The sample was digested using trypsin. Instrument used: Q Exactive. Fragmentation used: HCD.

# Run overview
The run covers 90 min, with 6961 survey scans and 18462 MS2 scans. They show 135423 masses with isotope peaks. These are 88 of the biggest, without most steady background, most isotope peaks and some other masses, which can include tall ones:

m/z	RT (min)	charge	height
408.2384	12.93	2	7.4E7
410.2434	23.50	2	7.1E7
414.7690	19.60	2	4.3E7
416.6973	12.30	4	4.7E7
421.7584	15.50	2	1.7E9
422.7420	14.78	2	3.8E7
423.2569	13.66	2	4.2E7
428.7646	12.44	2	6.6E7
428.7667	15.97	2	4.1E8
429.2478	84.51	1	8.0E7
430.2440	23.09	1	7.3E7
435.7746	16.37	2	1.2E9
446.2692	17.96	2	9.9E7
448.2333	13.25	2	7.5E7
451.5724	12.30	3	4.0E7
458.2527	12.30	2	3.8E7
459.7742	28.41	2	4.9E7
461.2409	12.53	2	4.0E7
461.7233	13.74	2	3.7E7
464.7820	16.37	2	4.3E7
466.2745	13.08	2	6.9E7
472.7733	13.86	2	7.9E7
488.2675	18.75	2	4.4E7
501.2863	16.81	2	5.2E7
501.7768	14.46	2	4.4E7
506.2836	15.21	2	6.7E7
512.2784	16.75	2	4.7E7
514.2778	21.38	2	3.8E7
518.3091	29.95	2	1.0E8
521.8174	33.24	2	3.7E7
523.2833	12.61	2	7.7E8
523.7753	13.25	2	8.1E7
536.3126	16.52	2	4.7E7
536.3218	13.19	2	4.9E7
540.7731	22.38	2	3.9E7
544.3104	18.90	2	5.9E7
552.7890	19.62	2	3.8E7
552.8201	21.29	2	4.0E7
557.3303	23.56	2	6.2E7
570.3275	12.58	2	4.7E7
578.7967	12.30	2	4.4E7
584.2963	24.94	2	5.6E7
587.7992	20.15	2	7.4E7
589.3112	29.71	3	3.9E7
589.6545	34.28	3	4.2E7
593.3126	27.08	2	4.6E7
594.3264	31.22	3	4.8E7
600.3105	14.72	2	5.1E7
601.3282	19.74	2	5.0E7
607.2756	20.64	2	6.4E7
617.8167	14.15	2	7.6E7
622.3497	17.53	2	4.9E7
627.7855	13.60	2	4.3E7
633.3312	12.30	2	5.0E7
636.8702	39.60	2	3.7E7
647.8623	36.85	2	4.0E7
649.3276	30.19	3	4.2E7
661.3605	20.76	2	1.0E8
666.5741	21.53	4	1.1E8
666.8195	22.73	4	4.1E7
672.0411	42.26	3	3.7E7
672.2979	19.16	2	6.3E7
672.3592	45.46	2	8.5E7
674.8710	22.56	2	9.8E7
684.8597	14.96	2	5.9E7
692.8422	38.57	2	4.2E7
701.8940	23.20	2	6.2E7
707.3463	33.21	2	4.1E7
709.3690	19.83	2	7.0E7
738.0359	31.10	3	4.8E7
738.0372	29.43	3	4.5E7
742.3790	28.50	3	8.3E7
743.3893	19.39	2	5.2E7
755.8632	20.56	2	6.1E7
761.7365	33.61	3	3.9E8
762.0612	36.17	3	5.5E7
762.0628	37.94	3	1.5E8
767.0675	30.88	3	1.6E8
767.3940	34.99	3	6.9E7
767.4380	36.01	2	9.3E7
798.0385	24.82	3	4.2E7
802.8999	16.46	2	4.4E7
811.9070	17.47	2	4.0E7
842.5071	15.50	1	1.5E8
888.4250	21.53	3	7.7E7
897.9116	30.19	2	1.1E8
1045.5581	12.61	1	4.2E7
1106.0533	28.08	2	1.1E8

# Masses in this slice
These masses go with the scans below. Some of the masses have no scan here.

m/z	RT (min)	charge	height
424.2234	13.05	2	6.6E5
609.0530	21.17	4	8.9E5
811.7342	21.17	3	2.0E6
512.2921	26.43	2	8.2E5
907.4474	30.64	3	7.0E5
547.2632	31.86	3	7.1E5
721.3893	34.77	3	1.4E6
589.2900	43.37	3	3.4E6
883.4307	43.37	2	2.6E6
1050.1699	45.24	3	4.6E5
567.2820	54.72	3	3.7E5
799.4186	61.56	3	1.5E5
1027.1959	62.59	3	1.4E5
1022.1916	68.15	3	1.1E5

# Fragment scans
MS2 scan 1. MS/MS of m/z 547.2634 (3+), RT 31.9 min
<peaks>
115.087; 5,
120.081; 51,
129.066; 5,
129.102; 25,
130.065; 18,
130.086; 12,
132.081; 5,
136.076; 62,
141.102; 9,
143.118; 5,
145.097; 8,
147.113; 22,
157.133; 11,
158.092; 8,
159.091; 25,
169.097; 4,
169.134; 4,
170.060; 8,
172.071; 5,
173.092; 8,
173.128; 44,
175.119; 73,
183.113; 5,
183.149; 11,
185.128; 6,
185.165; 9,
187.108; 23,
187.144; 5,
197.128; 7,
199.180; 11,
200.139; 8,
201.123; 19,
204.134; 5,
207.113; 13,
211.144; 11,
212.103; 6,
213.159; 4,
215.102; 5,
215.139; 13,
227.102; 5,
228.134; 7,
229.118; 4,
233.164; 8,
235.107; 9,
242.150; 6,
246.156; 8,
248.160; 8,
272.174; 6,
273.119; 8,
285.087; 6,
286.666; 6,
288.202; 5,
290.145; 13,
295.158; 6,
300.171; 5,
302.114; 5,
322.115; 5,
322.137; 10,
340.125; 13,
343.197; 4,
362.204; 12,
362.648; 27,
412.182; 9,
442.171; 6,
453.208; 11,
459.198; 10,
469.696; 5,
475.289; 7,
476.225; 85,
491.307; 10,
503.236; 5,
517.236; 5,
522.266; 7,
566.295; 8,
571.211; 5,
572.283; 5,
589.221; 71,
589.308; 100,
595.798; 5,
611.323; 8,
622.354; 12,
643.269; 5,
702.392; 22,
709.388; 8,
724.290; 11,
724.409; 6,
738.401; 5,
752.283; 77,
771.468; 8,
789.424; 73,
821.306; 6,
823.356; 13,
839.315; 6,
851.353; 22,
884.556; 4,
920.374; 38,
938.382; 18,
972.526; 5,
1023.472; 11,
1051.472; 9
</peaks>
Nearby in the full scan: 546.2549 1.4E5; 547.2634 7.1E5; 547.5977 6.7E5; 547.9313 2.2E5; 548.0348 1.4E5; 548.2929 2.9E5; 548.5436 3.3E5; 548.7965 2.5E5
Putative IDs:
  SDRDDYVSIIWDR	99%
Fragment assignments:
  136.076 immonium Y
  158.092 y1-NH3
  159.091 immonium W
  169.097 int. VS-H2O
  173.128 int. SI-CO
  175.119 y1
  183.113 int. SI-H2O
  187.108 int. VS
  201.123 int. SI
  272.174 int. IW-CO
  273.119 y2-NH3
  290.145 y2
  295.158 y4²⁺
  300.171 int. IW
  302.114 int. WD
  459.198 y3-NH3
  469.696 b8²⁺
  476.225 y3
  517.236 b9-H2O²⁺
  571.211 b5-H2O
  572.283 y4-NH3
  589.221 b5
  589.308 y4
  702.392 y5
  724.290 a6
  752.283 b6
  789.424 y6
  823.356 a7
  851.353 b7
  920.374 b8-H2O
  938.382 b8
  1023.472 a9
  1051.472 b9

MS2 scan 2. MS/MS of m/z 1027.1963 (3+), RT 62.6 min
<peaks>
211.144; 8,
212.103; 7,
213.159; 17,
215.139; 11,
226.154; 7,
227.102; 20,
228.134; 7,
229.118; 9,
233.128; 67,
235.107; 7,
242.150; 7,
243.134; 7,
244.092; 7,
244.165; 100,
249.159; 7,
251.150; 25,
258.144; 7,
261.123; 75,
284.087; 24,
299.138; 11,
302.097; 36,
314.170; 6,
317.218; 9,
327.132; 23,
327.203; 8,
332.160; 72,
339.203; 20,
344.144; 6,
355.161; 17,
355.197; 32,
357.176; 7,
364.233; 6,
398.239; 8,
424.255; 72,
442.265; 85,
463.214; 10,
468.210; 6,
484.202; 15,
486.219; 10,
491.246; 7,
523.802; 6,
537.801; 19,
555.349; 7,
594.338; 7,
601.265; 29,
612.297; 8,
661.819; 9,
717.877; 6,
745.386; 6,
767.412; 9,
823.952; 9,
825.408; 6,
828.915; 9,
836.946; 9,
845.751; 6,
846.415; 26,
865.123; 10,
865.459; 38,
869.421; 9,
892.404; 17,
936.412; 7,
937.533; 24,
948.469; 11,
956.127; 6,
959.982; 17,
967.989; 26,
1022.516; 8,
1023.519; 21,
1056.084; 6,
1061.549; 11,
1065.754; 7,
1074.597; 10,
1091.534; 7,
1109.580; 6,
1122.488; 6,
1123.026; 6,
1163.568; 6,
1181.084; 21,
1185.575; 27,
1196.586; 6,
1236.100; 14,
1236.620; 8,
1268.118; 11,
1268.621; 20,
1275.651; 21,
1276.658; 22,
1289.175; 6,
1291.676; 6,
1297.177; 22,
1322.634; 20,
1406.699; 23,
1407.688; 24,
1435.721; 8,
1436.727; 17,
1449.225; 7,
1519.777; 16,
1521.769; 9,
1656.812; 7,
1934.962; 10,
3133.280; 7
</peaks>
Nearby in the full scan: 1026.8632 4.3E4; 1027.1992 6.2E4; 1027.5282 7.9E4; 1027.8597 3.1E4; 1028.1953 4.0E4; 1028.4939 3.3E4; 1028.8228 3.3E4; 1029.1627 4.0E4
Putative IDs:
  IVPYAPIQM(+15.99)DPATMVLHYAQETFEGLK picked at isotope +1	85%
Fragment assignments:
  213.159 b2
  317.218 y3
  661.819 y11²⁺
  956.127 y25³⁺
  967.989 y17²⁺
  1022.516 y9
  1023.519 y9 13C
  1185.575 y10
  1268.118 y22²⁺
  1268.621 y22²⁺ 13C
  1322.634 y11
  1435.721 y12
  1436.727 y12 13C
  1934.962 y17

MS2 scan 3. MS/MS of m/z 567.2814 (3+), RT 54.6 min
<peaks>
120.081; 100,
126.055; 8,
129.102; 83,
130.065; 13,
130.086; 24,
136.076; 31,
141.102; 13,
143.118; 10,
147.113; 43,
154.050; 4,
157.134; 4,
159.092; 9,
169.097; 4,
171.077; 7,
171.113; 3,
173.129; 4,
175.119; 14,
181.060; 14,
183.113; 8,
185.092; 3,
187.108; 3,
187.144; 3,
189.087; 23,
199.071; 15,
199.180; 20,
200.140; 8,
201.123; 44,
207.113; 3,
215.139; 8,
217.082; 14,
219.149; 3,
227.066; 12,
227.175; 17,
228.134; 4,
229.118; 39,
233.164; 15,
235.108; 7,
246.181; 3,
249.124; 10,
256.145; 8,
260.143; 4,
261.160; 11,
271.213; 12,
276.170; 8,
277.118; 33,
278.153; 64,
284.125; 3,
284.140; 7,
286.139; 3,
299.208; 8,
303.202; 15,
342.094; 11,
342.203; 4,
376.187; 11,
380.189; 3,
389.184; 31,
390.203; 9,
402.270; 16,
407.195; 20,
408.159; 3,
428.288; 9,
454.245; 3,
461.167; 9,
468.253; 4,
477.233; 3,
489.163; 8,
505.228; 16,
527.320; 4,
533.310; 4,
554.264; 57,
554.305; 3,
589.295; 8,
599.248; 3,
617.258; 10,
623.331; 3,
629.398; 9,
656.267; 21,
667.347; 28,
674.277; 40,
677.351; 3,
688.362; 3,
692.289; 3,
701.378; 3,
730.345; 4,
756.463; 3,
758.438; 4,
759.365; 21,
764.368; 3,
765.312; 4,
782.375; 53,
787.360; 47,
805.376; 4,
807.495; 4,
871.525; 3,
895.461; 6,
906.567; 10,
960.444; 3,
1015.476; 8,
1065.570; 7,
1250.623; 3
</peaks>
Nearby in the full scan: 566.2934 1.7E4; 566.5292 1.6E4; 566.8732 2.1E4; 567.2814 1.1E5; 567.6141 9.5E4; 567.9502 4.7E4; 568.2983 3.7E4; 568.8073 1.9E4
Putative IDs:
  EDDFKGIIDLFEMK	99%
Fragment assignments:
  120.081 immonium F
  129.102 y1-H2O
  130.086 y1-NH3
  143.118 int. GI-CO
  147.113 y1
  171.113 int. GI
  199.180 int. II-CO
  201.123 int. ID-CO
  217.082 a2
  227.066 b2-H2O
  227.175 int. II
  229.118 int. ID
  233.164 int. LF-CO
  249.124 int. FE-CO
  260.143 y2-H2O
  261.160 int. LF
  276.170 int. FK
  277.118 int. FE
  278.153 y2
  299.208 int. KGI
  342.094 b3-H2O
  342.203 int. IID
  376.187 int. DLF
  389.184 y3-H2O
  390.203 int. LFE
  407.195 y3
  408.159 int. FEM
  489.163 b4-H2O
  505.228 int. DLFE
  554.264 y4
  617.258 b5-H2O
  667.347 y5
  674.277 b6-H2O
  692.289 b6
  764.368 y6-H2O
  782.375 y6
  787.360 b7-H2O
  805.376 b7
  895.461 y7
  1015.476 b9-H2O
  1065.570 y9

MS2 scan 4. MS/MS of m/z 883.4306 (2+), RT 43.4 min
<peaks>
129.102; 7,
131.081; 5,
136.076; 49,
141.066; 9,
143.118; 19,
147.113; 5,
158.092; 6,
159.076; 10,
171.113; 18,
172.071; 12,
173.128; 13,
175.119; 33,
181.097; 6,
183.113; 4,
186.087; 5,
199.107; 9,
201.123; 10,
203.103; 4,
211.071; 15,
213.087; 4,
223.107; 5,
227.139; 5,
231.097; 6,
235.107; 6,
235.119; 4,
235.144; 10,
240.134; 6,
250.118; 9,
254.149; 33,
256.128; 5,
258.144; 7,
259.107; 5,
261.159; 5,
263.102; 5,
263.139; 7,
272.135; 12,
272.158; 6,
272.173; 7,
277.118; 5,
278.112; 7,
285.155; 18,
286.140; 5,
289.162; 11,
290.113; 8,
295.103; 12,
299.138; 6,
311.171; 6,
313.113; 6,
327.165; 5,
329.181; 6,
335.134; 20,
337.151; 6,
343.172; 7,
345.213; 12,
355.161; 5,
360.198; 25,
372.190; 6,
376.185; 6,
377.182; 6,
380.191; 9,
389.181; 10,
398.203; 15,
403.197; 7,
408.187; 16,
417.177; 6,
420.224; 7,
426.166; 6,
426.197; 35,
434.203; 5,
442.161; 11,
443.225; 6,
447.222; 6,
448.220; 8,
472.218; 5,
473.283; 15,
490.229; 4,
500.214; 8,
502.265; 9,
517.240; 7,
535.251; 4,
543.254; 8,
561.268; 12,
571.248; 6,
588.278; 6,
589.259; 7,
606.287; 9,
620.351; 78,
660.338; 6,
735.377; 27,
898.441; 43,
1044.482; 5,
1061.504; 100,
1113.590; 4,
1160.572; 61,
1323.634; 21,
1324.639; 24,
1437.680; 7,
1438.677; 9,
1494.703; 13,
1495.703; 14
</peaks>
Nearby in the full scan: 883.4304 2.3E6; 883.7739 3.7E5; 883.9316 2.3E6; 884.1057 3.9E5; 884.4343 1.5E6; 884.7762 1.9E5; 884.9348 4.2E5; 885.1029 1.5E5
Putative IDs:
  ASLGNYVYYDFLANR	99%
Fragment assignments:
  131.081 a2
  136.076 immonium Y
  141.066 b2-H2O
  143.118 int. LG-CO
  158.092 y1-NH3
  159.076 b2
  171.113 int. LG
  172.071 int. GN
  173.128 int. SL-CO
  175.119 y1
  183.113 int. SL-H2O
  186.087 int. AN
  201.123 int. SL
  235.107 int. DF-CO
  235.144 int. YV-CO
  240.134 int. SLG-H2O
  250.118 int. NY-CO
  254.149 b3-H2O
  258.144 int. SLG
  261.159 int. FL
  263.102 int. DF
  263.139 int. YV
  272.135 y2-NH3
  272.158 b3
  278.112 int. NY
  285.155 int. LGN
  289.162 y2
  311.171 b4-H2O
  329.181 b4
  335.134 int. GNY
  343.172 y3-NH3
  360.198 y3
  372.190 int. SLGN
  376.185 int. DFL
  377.182 int. NYV
  426.166 int. YDF
  426.197 b5-NH3
  434.203 int. GNYV
  442.161 int. YYD
  443.225 b5
  447.222 int. DFLA
  448.220 int. LGNY
  473.283 y4
  588.278 b6-H2O
  589.259 b6-NH3
  606.287 b6
  620.351 y5
  735.377 y6
  898.441 y7
  1044.482 y8-NH3
  1061.504 y8
  1160.572 y9
  1323.634 y10
  1324.639 y10 13C
  1437.680 y11
  1438.677 y11 13C
  1494.703 y12
  1495.703 y12 13C

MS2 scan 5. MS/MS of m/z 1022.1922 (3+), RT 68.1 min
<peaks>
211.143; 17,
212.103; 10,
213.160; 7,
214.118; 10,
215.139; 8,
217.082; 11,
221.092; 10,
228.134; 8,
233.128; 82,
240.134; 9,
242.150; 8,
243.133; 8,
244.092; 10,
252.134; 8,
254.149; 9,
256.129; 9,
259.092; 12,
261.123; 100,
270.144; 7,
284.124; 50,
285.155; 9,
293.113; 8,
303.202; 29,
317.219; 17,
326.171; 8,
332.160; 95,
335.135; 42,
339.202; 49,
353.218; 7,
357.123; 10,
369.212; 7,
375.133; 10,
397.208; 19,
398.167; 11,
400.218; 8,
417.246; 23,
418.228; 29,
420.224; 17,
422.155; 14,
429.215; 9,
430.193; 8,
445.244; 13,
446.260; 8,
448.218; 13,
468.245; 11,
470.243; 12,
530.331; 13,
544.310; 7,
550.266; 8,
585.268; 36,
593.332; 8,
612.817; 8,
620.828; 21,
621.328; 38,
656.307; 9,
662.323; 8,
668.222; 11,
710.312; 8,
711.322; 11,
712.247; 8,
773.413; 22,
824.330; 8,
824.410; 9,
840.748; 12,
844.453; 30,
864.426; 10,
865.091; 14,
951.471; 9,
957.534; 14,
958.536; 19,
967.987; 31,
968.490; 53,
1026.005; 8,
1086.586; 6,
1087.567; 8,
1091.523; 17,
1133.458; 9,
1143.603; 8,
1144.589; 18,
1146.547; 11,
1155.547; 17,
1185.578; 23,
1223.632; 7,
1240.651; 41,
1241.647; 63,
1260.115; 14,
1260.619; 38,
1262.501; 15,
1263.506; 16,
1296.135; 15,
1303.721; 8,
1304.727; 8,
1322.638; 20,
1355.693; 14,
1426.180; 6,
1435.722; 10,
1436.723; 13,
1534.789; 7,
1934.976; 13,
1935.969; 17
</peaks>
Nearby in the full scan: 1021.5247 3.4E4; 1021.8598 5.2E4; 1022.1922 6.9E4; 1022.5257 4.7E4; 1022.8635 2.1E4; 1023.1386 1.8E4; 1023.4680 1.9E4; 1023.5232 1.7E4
Putative IDs:
  IVPYAPIQ(+0.98)MDPATMVLHYAQETFEGLK picked at isotope +1	70%
  IVPYAPIQMDPATMVLHYAQETFEGLK picked at isotope +2	20%
A deamidated peptide is hard to tell from a heavier isotope of the unmodified one.
Fragment assignments for the first candidate:
  213.160 b2
  317.219 y3
  446.260 y4
  544.310 b5
  593.332 y5
  824.410 y14-H2O²⁺
  951.471 y8
  967.987 y17²⁺
  968.490 y17²⁺ 13C
  1146.547 y20-H2O²⁺
  1155.547 y20²⁺
  1185.578 y10
  1260.619 y22²⁺
  1296.135 y23²⁺
  1322.638 y11
  1426.180 y25²⁺
  1435.722 y12
  1436.723 y12 13C
  1534.789 y13
  1934.976 y17
  1935.969 y17 13C

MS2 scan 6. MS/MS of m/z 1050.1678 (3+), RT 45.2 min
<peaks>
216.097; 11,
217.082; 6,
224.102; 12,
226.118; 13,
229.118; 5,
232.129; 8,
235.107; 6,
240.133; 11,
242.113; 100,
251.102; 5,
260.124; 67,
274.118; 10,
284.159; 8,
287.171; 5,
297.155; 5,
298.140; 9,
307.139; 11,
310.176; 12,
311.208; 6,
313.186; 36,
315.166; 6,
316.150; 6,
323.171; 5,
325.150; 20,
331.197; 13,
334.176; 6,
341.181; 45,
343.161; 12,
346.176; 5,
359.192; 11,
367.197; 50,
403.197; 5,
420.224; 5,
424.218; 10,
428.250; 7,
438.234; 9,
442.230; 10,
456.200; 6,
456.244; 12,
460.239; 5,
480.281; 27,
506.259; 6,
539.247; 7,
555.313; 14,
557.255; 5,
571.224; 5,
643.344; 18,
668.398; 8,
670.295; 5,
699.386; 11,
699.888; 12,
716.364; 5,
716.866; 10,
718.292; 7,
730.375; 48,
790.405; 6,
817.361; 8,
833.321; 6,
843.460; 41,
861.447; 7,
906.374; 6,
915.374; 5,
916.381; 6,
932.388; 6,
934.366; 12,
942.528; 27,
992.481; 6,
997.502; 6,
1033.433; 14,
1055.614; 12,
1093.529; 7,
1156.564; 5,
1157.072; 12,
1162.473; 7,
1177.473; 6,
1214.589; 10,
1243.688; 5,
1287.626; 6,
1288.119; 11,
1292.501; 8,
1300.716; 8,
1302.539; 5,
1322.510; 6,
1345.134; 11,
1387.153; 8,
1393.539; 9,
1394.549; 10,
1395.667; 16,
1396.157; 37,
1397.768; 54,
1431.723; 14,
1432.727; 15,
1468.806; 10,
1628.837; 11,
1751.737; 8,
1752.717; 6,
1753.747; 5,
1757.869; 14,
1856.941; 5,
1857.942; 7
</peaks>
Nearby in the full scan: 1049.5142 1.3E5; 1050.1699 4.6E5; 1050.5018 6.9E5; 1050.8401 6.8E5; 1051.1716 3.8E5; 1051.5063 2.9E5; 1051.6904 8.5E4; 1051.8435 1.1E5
Putative IDs:
  TGTVTDFDGNFHVEC(+57.02)APGSTLVISYIGYK	99%
Fragment assignments:
  217.082 int. TD
  226.118 int. APG
  229.118 int. VE
  232.129 a3
  242.113 b3-H2O
  251.102 int. SY
  260.124 b3
  298.140 int. VTD-H2O
  310.176 y2
  316.150 int. VTD
  331.197 a4
  334.176 int. YIG
  341.181 b4-H2O
  343.161 int. PGST
  359.192 b4
  367.197 y3
  442.230 b5-H2O
  456.200 int. GNFH
  456.244 int. PGSTL
  460.239 b5
  480.281 y4
  555.313 int. PGSTLV
  557.255 b6-H2O
  643.344 y5
  699.386 y13²⁺
  699.888 y13²⁺ 13C
  730.375 y6
  843.460 y7
  916.381 b17-NH3²⁺
  942.528 y8
  997.502 y18²⁺
  1055.614 y9
  1156.564 y21²⁺
  1157.072 y21²⁺ 13C
  1243.688 y11
  1287.626 y23²⁺
  1288.119 y23²⁺ 13C
  1300.716 y12
  1345.134 y24²⁺
  1387.153 y25-NH3²⁺
  1395.667 y25²⁺
  1396.157 y25²⁺ 13C
  1397.768 y13
  1468.806 y14
  1628.837 y15
  1751.737 b16
  1757.869 y16
  1856.941 y17
  1857.942 y17 13C

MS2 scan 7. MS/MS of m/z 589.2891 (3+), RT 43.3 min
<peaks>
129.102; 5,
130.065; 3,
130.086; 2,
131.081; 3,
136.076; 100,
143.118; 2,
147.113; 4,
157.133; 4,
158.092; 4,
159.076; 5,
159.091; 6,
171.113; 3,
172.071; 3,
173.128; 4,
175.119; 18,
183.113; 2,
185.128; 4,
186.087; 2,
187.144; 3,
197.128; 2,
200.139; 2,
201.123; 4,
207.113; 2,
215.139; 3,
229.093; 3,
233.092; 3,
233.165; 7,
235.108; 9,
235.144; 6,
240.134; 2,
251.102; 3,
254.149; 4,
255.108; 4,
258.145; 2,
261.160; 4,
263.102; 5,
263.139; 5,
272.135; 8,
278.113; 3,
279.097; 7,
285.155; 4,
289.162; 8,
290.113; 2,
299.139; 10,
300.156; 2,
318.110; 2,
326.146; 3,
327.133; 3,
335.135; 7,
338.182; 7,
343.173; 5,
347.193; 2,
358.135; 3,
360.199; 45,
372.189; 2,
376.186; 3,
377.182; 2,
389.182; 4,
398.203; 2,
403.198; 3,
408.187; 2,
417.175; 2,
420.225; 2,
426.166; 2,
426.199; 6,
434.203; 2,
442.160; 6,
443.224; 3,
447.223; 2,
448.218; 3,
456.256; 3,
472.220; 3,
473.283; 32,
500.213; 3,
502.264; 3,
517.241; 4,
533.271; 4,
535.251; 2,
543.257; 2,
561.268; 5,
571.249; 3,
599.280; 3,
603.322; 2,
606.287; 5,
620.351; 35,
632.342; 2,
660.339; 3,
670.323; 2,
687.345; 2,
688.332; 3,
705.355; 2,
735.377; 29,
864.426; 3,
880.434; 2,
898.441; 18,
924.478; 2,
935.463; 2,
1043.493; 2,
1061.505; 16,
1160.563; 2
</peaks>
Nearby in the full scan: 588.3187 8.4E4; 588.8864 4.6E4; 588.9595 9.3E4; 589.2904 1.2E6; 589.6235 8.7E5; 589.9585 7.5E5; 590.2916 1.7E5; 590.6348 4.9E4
Same neutral mass as scan 4, at another charge and at about the same time. Recurring here: scan 4's y2, y3, y4, y5, y6, y7, y8 and y9.
Putative IDs:
  ASLGNYVYYDFLANR	99%
Fragment assignments:
  131.081 a2
  136.076 immonium Y
  143.118 int. LG-CO
  157.133 int. LA-CO
  158.092 y1-NH3
  159.076 b2
  171.113 int. LG
  172.071 int. GN
  173.128 int. SL-CO
  175.119 y1
  183.113 int. SL-H2O
  185.128 int. LA
  186.087 int. AN
  201.123 int. SL
  233.165 int. FL-CO
  235.108 int. DF-CO
  235.144 int. YV-CO
  240.134 int. SLG-H2O
  251.102 int. YD-CO
  254.149 b3-H2O
  258.145 int. SLG
  261.160 int. FL
  263.102 int. DF
  263.139 int. YV
  272.135 y2-NH3
  278.113 int. NY
  279.097 int. YD
  285.155 int. LGN
  289.162 y2
  299.139 int. YY-CO
  327.133 int. YY
  335.135 int. GNY
  343.173 y3-NH3
  360.199 y3
  372.189 int. SLGN
  376.186 int. DFL
  377.182 int. NYV
  426.166 int. YDF
  426.199 b5-NH3
  434.203 int. GNYV
  442.160 int. YYD
  443.224 b5
  447.223 int. DFLA
  448.218 int. LGNY
  456.256 y4-NH3
  473.283 y4
  603.322 y5-NH3
  606.287 b6
  620.351 y5
  687.345 b7-H2O
  688.332 b7-NH3
  705.355 b7
  735.377 y6
  880.434 y7-H2O
  898.441 y7
  1043.493 y8-H2O
  1061.505 y8
  1160.563 y9

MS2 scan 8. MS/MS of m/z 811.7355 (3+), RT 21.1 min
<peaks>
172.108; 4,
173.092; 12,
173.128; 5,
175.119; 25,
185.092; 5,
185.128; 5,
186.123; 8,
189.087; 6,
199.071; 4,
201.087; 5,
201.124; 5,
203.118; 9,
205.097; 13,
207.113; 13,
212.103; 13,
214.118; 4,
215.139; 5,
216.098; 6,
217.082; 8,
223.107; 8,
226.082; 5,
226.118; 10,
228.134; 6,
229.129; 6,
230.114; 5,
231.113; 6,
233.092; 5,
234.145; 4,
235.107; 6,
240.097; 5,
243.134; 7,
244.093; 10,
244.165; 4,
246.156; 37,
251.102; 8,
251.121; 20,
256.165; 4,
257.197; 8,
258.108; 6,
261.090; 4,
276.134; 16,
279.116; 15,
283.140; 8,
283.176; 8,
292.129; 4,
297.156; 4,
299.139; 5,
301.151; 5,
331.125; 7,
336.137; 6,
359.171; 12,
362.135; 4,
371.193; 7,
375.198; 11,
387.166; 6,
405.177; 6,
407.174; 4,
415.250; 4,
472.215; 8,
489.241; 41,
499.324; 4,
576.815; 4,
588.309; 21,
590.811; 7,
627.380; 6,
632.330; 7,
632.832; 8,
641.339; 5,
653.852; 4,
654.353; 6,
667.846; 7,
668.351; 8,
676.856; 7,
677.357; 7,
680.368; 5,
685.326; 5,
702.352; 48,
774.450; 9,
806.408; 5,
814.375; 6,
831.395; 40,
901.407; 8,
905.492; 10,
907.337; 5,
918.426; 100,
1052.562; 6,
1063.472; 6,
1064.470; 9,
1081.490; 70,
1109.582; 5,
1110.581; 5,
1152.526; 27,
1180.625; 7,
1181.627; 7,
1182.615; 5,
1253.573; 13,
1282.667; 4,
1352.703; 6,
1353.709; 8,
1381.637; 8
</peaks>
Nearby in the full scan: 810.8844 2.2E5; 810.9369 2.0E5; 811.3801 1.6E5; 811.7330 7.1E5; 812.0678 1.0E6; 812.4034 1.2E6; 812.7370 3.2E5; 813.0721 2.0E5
Putative IDs:
  KKLEQFMFGATAYSENVNEAR	99%
Fragment assignments:
  173.092 int. AT
  175.119 y1
  186.123 int. NV-CO
  189.087 int. SE-CO
  199.071 int. SE-H2O
  201.087 int. EA
  205.097 int. FG
  207.113 int. AY-CO
  212.103 int. GAT-H2O
  214.118 int. NV
  215.139 int. LE-CO
  216.098 int. EN-CO
  217.082 int. SE
  223.107 int. YS-CO
  226.082 int. EN-H2O
  229.129 y2-NH3
  230.114 int. GAT
  233.092 int. YS-H2O
  235.107 int. AY
  240.097 int. EQ-H2O
  243.134 int. LE
  244.093 int. EN
  246.156 y2
  251.102 int. YS
  251.121 int. FM-CO
  257.197 b2
  258.108 int. EQ
  276.134 int. QF
  279.116 int. FM
  301.151 int. GATA
  331.125 int. SEN
  336.137 int. MFG
  371.193 int. LEQ
  375.198 y3
  387.166 int. EQF-H2O
  405.177 int. EQF
  407.174 int. QFM
  472.215 y4-NH3
  489.241 y4
  499.324 b4
  588.309 y5
  590.811 b10²⁺
  627.380 b5
  632.330 b11-H2O²⁺
  632.832 b11-H2O²⁺ 13C
  641.339 b11²⁺
  667.846 b12-H2O²⁺
  668.351 b12-H2O²⁺ 13C
  676.856 b12²⁺
  677.357 b12²⁺ 13C
  685.326 y6-NH3
  702.352 y6
  774.450 b6
  814.375 y7-NH3
  831.395 y7
  901.407 y8-NH3
  905.492 b7
  918.426 y8
  1052.562 b8
  1063.472 y9-H2O
  1064.470 y9-NH3
  1081.490 y9
  1109.582 b9
  1110.581 b9 13C
  1152.526 y10
  1180.625 b10
  1181.627 b10 13C
  1253.573 y11
  1352.703 b12
  1353.709 b12 13C
  1381.637 y13

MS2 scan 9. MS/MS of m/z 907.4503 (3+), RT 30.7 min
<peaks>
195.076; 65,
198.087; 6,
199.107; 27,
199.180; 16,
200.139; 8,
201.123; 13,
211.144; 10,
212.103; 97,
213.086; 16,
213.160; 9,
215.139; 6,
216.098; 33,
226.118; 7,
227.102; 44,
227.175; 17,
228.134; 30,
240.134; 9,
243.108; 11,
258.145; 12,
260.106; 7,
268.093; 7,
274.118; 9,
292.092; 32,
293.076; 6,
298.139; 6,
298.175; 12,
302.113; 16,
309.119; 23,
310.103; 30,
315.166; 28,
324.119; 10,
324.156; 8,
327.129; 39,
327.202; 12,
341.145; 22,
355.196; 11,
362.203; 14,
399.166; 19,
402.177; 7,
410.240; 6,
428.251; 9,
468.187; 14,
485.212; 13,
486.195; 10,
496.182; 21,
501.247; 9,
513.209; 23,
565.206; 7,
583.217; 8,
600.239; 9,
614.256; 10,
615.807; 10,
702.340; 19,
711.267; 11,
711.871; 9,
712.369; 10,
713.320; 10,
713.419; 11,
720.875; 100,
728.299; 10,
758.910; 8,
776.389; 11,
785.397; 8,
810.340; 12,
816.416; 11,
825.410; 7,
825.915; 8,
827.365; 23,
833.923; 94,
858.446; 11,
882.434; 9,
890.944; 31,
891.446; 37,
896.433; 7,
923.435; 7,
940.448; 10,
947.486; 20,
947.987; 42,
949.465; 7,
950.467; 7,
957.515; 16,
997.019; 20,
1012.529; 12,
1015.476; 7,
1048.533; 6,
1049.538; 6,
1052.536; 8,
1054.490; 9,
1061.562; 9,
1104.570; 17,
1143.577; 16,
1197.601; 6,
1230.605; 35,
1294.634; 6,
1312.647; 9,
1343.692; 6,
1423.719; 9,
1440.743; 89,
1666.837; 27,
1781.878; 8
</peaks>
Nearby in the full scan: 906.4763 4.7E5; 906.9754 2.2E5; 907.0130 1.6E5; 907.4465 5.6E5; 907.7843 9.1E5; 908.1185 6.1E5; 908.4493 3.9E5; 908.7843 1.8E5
Putative IDs:
  NPDWSQVLNPEPISGEVRPNESQK	99%
Fragment assignments:
  195.076 b2-NH3
  198.087 int. SQ-H2O
  199.107 int. PE-CO
  200.139 int. QV-CO
  201.123 int. IS
  211.144 int. PI
  212.103 b2
  213.086 int. PD
  213.160 int. VL
  216.098 int. SQ
  227.102 int. PE
  228.134 int. QV
  258.145 y2-NH3
  274.118 int. WS
  298.175 int. PIS
  302.113 int. DW
  309.119 b3-H2O
  310.103 b3-NH3
  315.166 int. SQV
  324.156 int. PEP
  327.129 b3
  327.202 int. VLN
  341.145 int. NPE
  355.196 int. PISG
  362.203 y3
  399.166 int. PDW
  402.177 int. WSQ
  428.251 int. SQVL
  485.212 a4
  486.195 int. PDWS
  496.182 b4-NH3
  501.247 int. WSQV
  513.209 b4
  583.217 b5-NH3
  600.239 b5
  614.256 int. PDWSQ
  615.807 y11²⁺
  702.340 y6
  711.267 b6-NH3
  711.871 y13-H2O²⁺
  712.369 y13-H2O²⁺ 13C
  713.320 int. PDWSQV
  720.875 y13²⁺
  728.299 b6
  776.389 y14-H2O²⁺
  785.397 y14²⁺
  810.340 b7-NH3
  825.410 y15-NH3²⁺
  825.915 y15-NH3²⁺ 13C
  827.365 b7
  833.923 y15²⁺
  858.446 y7
  882.434 y16-NH3²⁺
  890.944 y16²⁺
  891.446 y16²⁺ 13C
  940.448 b8
  947.486 y17²⁺
  947.987 y17²⁺ 13C
  957.515 y8
  997.019 y18²⁺
  1052.536 y19-NH3²⁺
  1054.490 b9
  1104.570 y20²⁺
  1143.577 y10
  1197.601 y21²⁺
  1230.605 y11
  1294.634 y23-H2O²⁺
  1343.692 y12
  1423.719 y13-NH3
  1440.743 y13
  1666.837 y15

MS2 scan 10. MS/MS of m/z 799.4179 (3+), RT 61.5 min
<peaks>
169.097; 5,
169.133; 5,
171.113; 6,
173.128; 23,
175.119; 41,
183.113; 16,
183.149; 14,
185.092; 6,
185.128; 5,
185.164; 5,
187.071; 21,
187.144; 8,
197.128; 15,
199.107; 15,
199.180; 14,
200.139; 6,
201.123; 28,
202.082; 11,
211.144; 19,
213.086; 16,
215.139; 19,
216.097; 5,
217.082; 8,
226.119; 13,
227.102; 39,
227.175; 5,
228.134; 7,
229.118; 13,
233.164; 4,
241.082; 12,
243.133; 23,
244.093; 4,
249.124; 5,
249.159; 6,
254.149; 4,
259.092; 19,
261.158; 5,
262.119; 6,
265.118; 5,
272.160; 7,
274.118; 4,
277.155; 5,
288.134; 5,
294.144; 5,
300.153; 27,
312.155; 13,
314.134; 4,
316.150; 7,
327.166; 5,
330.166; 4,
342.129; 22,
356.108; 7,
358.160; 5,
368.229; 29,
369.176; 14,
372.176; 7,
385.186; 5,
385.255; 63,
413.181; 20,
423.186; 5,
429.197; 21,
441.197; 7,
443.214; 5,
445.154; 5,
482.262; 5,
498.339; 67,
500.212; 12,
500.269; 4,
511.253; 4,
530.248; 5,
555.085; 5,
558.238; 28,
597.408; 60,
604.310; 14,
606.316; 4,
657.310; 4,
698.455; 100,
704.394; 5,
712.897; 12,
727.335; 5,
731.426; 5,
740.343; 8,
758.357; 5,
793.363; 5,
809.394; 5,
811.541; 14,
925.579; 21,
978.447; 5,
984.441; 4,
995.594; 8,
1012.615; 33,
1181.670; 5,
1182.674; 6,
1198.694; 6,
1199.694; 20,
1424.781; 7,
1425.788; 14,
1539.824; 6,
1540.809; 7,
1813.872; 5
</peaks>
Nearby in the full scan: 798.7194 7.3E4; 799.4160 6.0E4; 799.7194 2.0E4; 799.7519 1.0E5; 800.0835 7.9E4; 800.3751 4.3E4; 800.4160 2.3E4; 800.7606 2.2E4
Putative IDs:
  DAIEEVTVDPEWSNLTVLPLR	99%
Fragment assignments:
  173.128 int. VT-CO
  175.119 y1
  183.113 int. VT-H2O
  183.149 int. LP-CO
  185.092 int. DP-CO
  185.128 int. AI
  187.071 b2
  187.144 int. LT-CO
  197.128 int. LT-H2O
  199.107 int. PE-CO
  200.139 int. NL-CO
  201.123 int. VT
  202.082 int. SN
  211.144 int. LP
  213.086 int. DP
  215.139 int. LT
  227.102 int. PE
  228.134 int. NL
  229.118 int. EV
  241.082 int. EE-H2O
  243.133 int. IE
  259.092 int. EE
  272.160 a3
  274.118 int. WS
  300.153 b3
  312.155 int. VDP
  316.150 int. TVD
  330.166 int. EVT
  342.129 int. DPE
  358.160 int. EEV
  368.229 y3-NH3
  372.176 int. IEE
  385.255 y3
  413.181 int. PEW
  429.197 b4
  441.197 int. VDPE
  443.214 int. AIEE
  498.339 y4
  500.212 int. PEWS
  530.248 a5
  558.238 b5
  597.408 y5
  657.310 b6
  698.455 y6
  712.897 y12²⁺
  727.335 int. PEWSNL
  740.343 b7-H2O
  758.357 b7
  811.541 y7
  925.579 y8
  995.594 y9-NH3
  1012.615 y9
  1181.670 y10-NH3
  1182.674 y10-NH3 13C
  1198.694 y10
  1424.781 y12
  1539.824 y13

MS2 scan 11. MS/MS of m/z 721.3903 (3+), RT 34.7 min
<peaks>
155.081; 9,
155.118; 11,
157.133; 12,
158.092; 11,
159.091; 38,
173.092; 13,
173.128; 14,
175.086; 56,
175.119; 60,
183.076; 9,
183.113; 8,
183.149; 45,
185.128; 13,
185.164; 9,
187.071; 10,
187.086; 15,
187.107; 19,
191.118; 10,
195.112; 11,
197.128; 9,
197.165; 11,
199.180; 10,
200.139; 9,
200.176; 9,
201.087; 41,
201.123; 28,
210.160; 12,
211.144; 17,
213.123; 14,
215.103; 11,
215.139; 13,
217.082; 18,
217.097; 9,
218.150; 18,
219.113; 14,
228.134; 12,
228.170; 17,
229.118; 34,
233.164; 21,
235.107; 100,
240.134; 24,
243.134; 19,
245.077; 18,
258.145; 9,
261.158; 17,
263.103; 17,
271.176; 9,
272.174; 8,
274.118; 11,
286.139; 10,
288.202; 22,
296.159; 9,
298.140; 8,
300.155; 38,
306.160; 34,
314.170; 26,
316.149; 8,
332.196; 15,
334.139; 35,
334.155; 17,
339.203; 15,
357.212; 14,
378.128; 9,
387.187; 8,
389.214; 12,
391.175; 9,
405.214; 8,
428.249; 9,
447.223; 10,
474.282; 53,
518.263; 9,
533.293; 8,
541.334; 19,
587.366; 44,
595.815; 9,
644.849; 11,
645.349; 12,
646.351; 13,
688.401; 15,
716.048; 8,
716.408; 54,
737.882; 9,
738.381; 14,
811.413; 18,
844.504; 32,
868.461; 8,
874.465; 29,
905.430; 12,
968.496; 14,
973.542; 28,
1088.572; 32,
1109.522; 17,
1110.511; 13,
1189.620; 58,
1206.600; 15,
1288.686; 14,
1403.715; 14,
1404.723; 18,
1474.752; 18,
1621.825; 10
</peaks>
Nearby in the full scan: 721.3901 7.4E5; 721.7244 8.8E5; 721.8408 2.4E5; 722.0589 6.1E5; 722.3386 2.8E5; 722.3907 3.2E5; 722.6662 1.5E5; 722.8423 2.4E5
Putative IDs:
  KVEALFADVTDEKELWLR	50%
  KVEALFADVTDEKEIWLR	50%
The I/L forms fit the peaks equally well.
Fragment assignments for the first candidate:
  158.092 y1-NH3
  159.091 immonium W
  175.119 y1
  200.176 a2
  210.160 b2-H2O
  211.144 b2-NH3
  228.170 b2
  286.139 int. ADV
  288.202 y2
  296.159 int. EAL-H2O
  298.140 int. DVT-H2O
  300.155 int. VEA
  314.170 int. EAL
  316.149 int. DVT
  332.196 int. ALF
  334.139 int. FAD
  339.203 b3-H2O
  357.212 b3
  387.187 int. EKE
  428.249 b4
  447.223 int. LFAD
  474.282 y3
  541.334 b5
  587.366 y4
  644.849 y10²⁺
  645.349 y10²⁺ 13C
  688.401 b6
  716.408 y5
  737.882 y12²⁺
  738.381 y12²⁺ 13C
  811.413 y13²⁺
  844.504 y6
  874.465 b8
  973.542 b9
  1088.572 y8
  1189.620 b11
  1288.686 y10
  1403.715 y11
  1404.723 y11 13C
  1474.752 y12
  1621.825 y13

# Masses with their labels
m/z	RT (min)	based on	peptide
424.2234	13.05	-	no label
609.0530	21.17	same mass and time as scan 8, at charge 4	KKLEQFMFGATAYSENVNEAR
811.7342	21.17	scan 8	KKLEQFMFGATAYSENVNEAR
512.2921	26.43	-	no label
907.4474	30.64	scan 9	NPDWSQVLNPEPISGEVRPNESQK
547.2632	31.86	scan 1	SDRDDYVSIIWDR
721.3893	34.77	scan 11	KVEALFADVTDEKELWLR (I or L uncertain)
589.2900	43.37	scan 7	ASLGNYVYYDFLANR
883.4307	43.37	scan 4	ASLGNYVYYDFLANR
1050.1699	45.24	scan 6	TGTVTDFDGNFHVEC(+57.02)APGSTLVISYIGYK
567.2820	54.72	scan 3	EDDFKGIIDLFEMK
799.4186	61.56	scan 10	DAIEEVTVDPEWSNLTVLPLR
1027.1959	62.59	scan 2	IVPYAPIQM(+15.99)DPATMVLHYAQETFEGLK picked at isotope +1
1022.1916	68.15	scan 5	IVPYAPIQ(+0.98)MDPATMVLHYAQETFEGLK picked at isotope +1 (uncertain)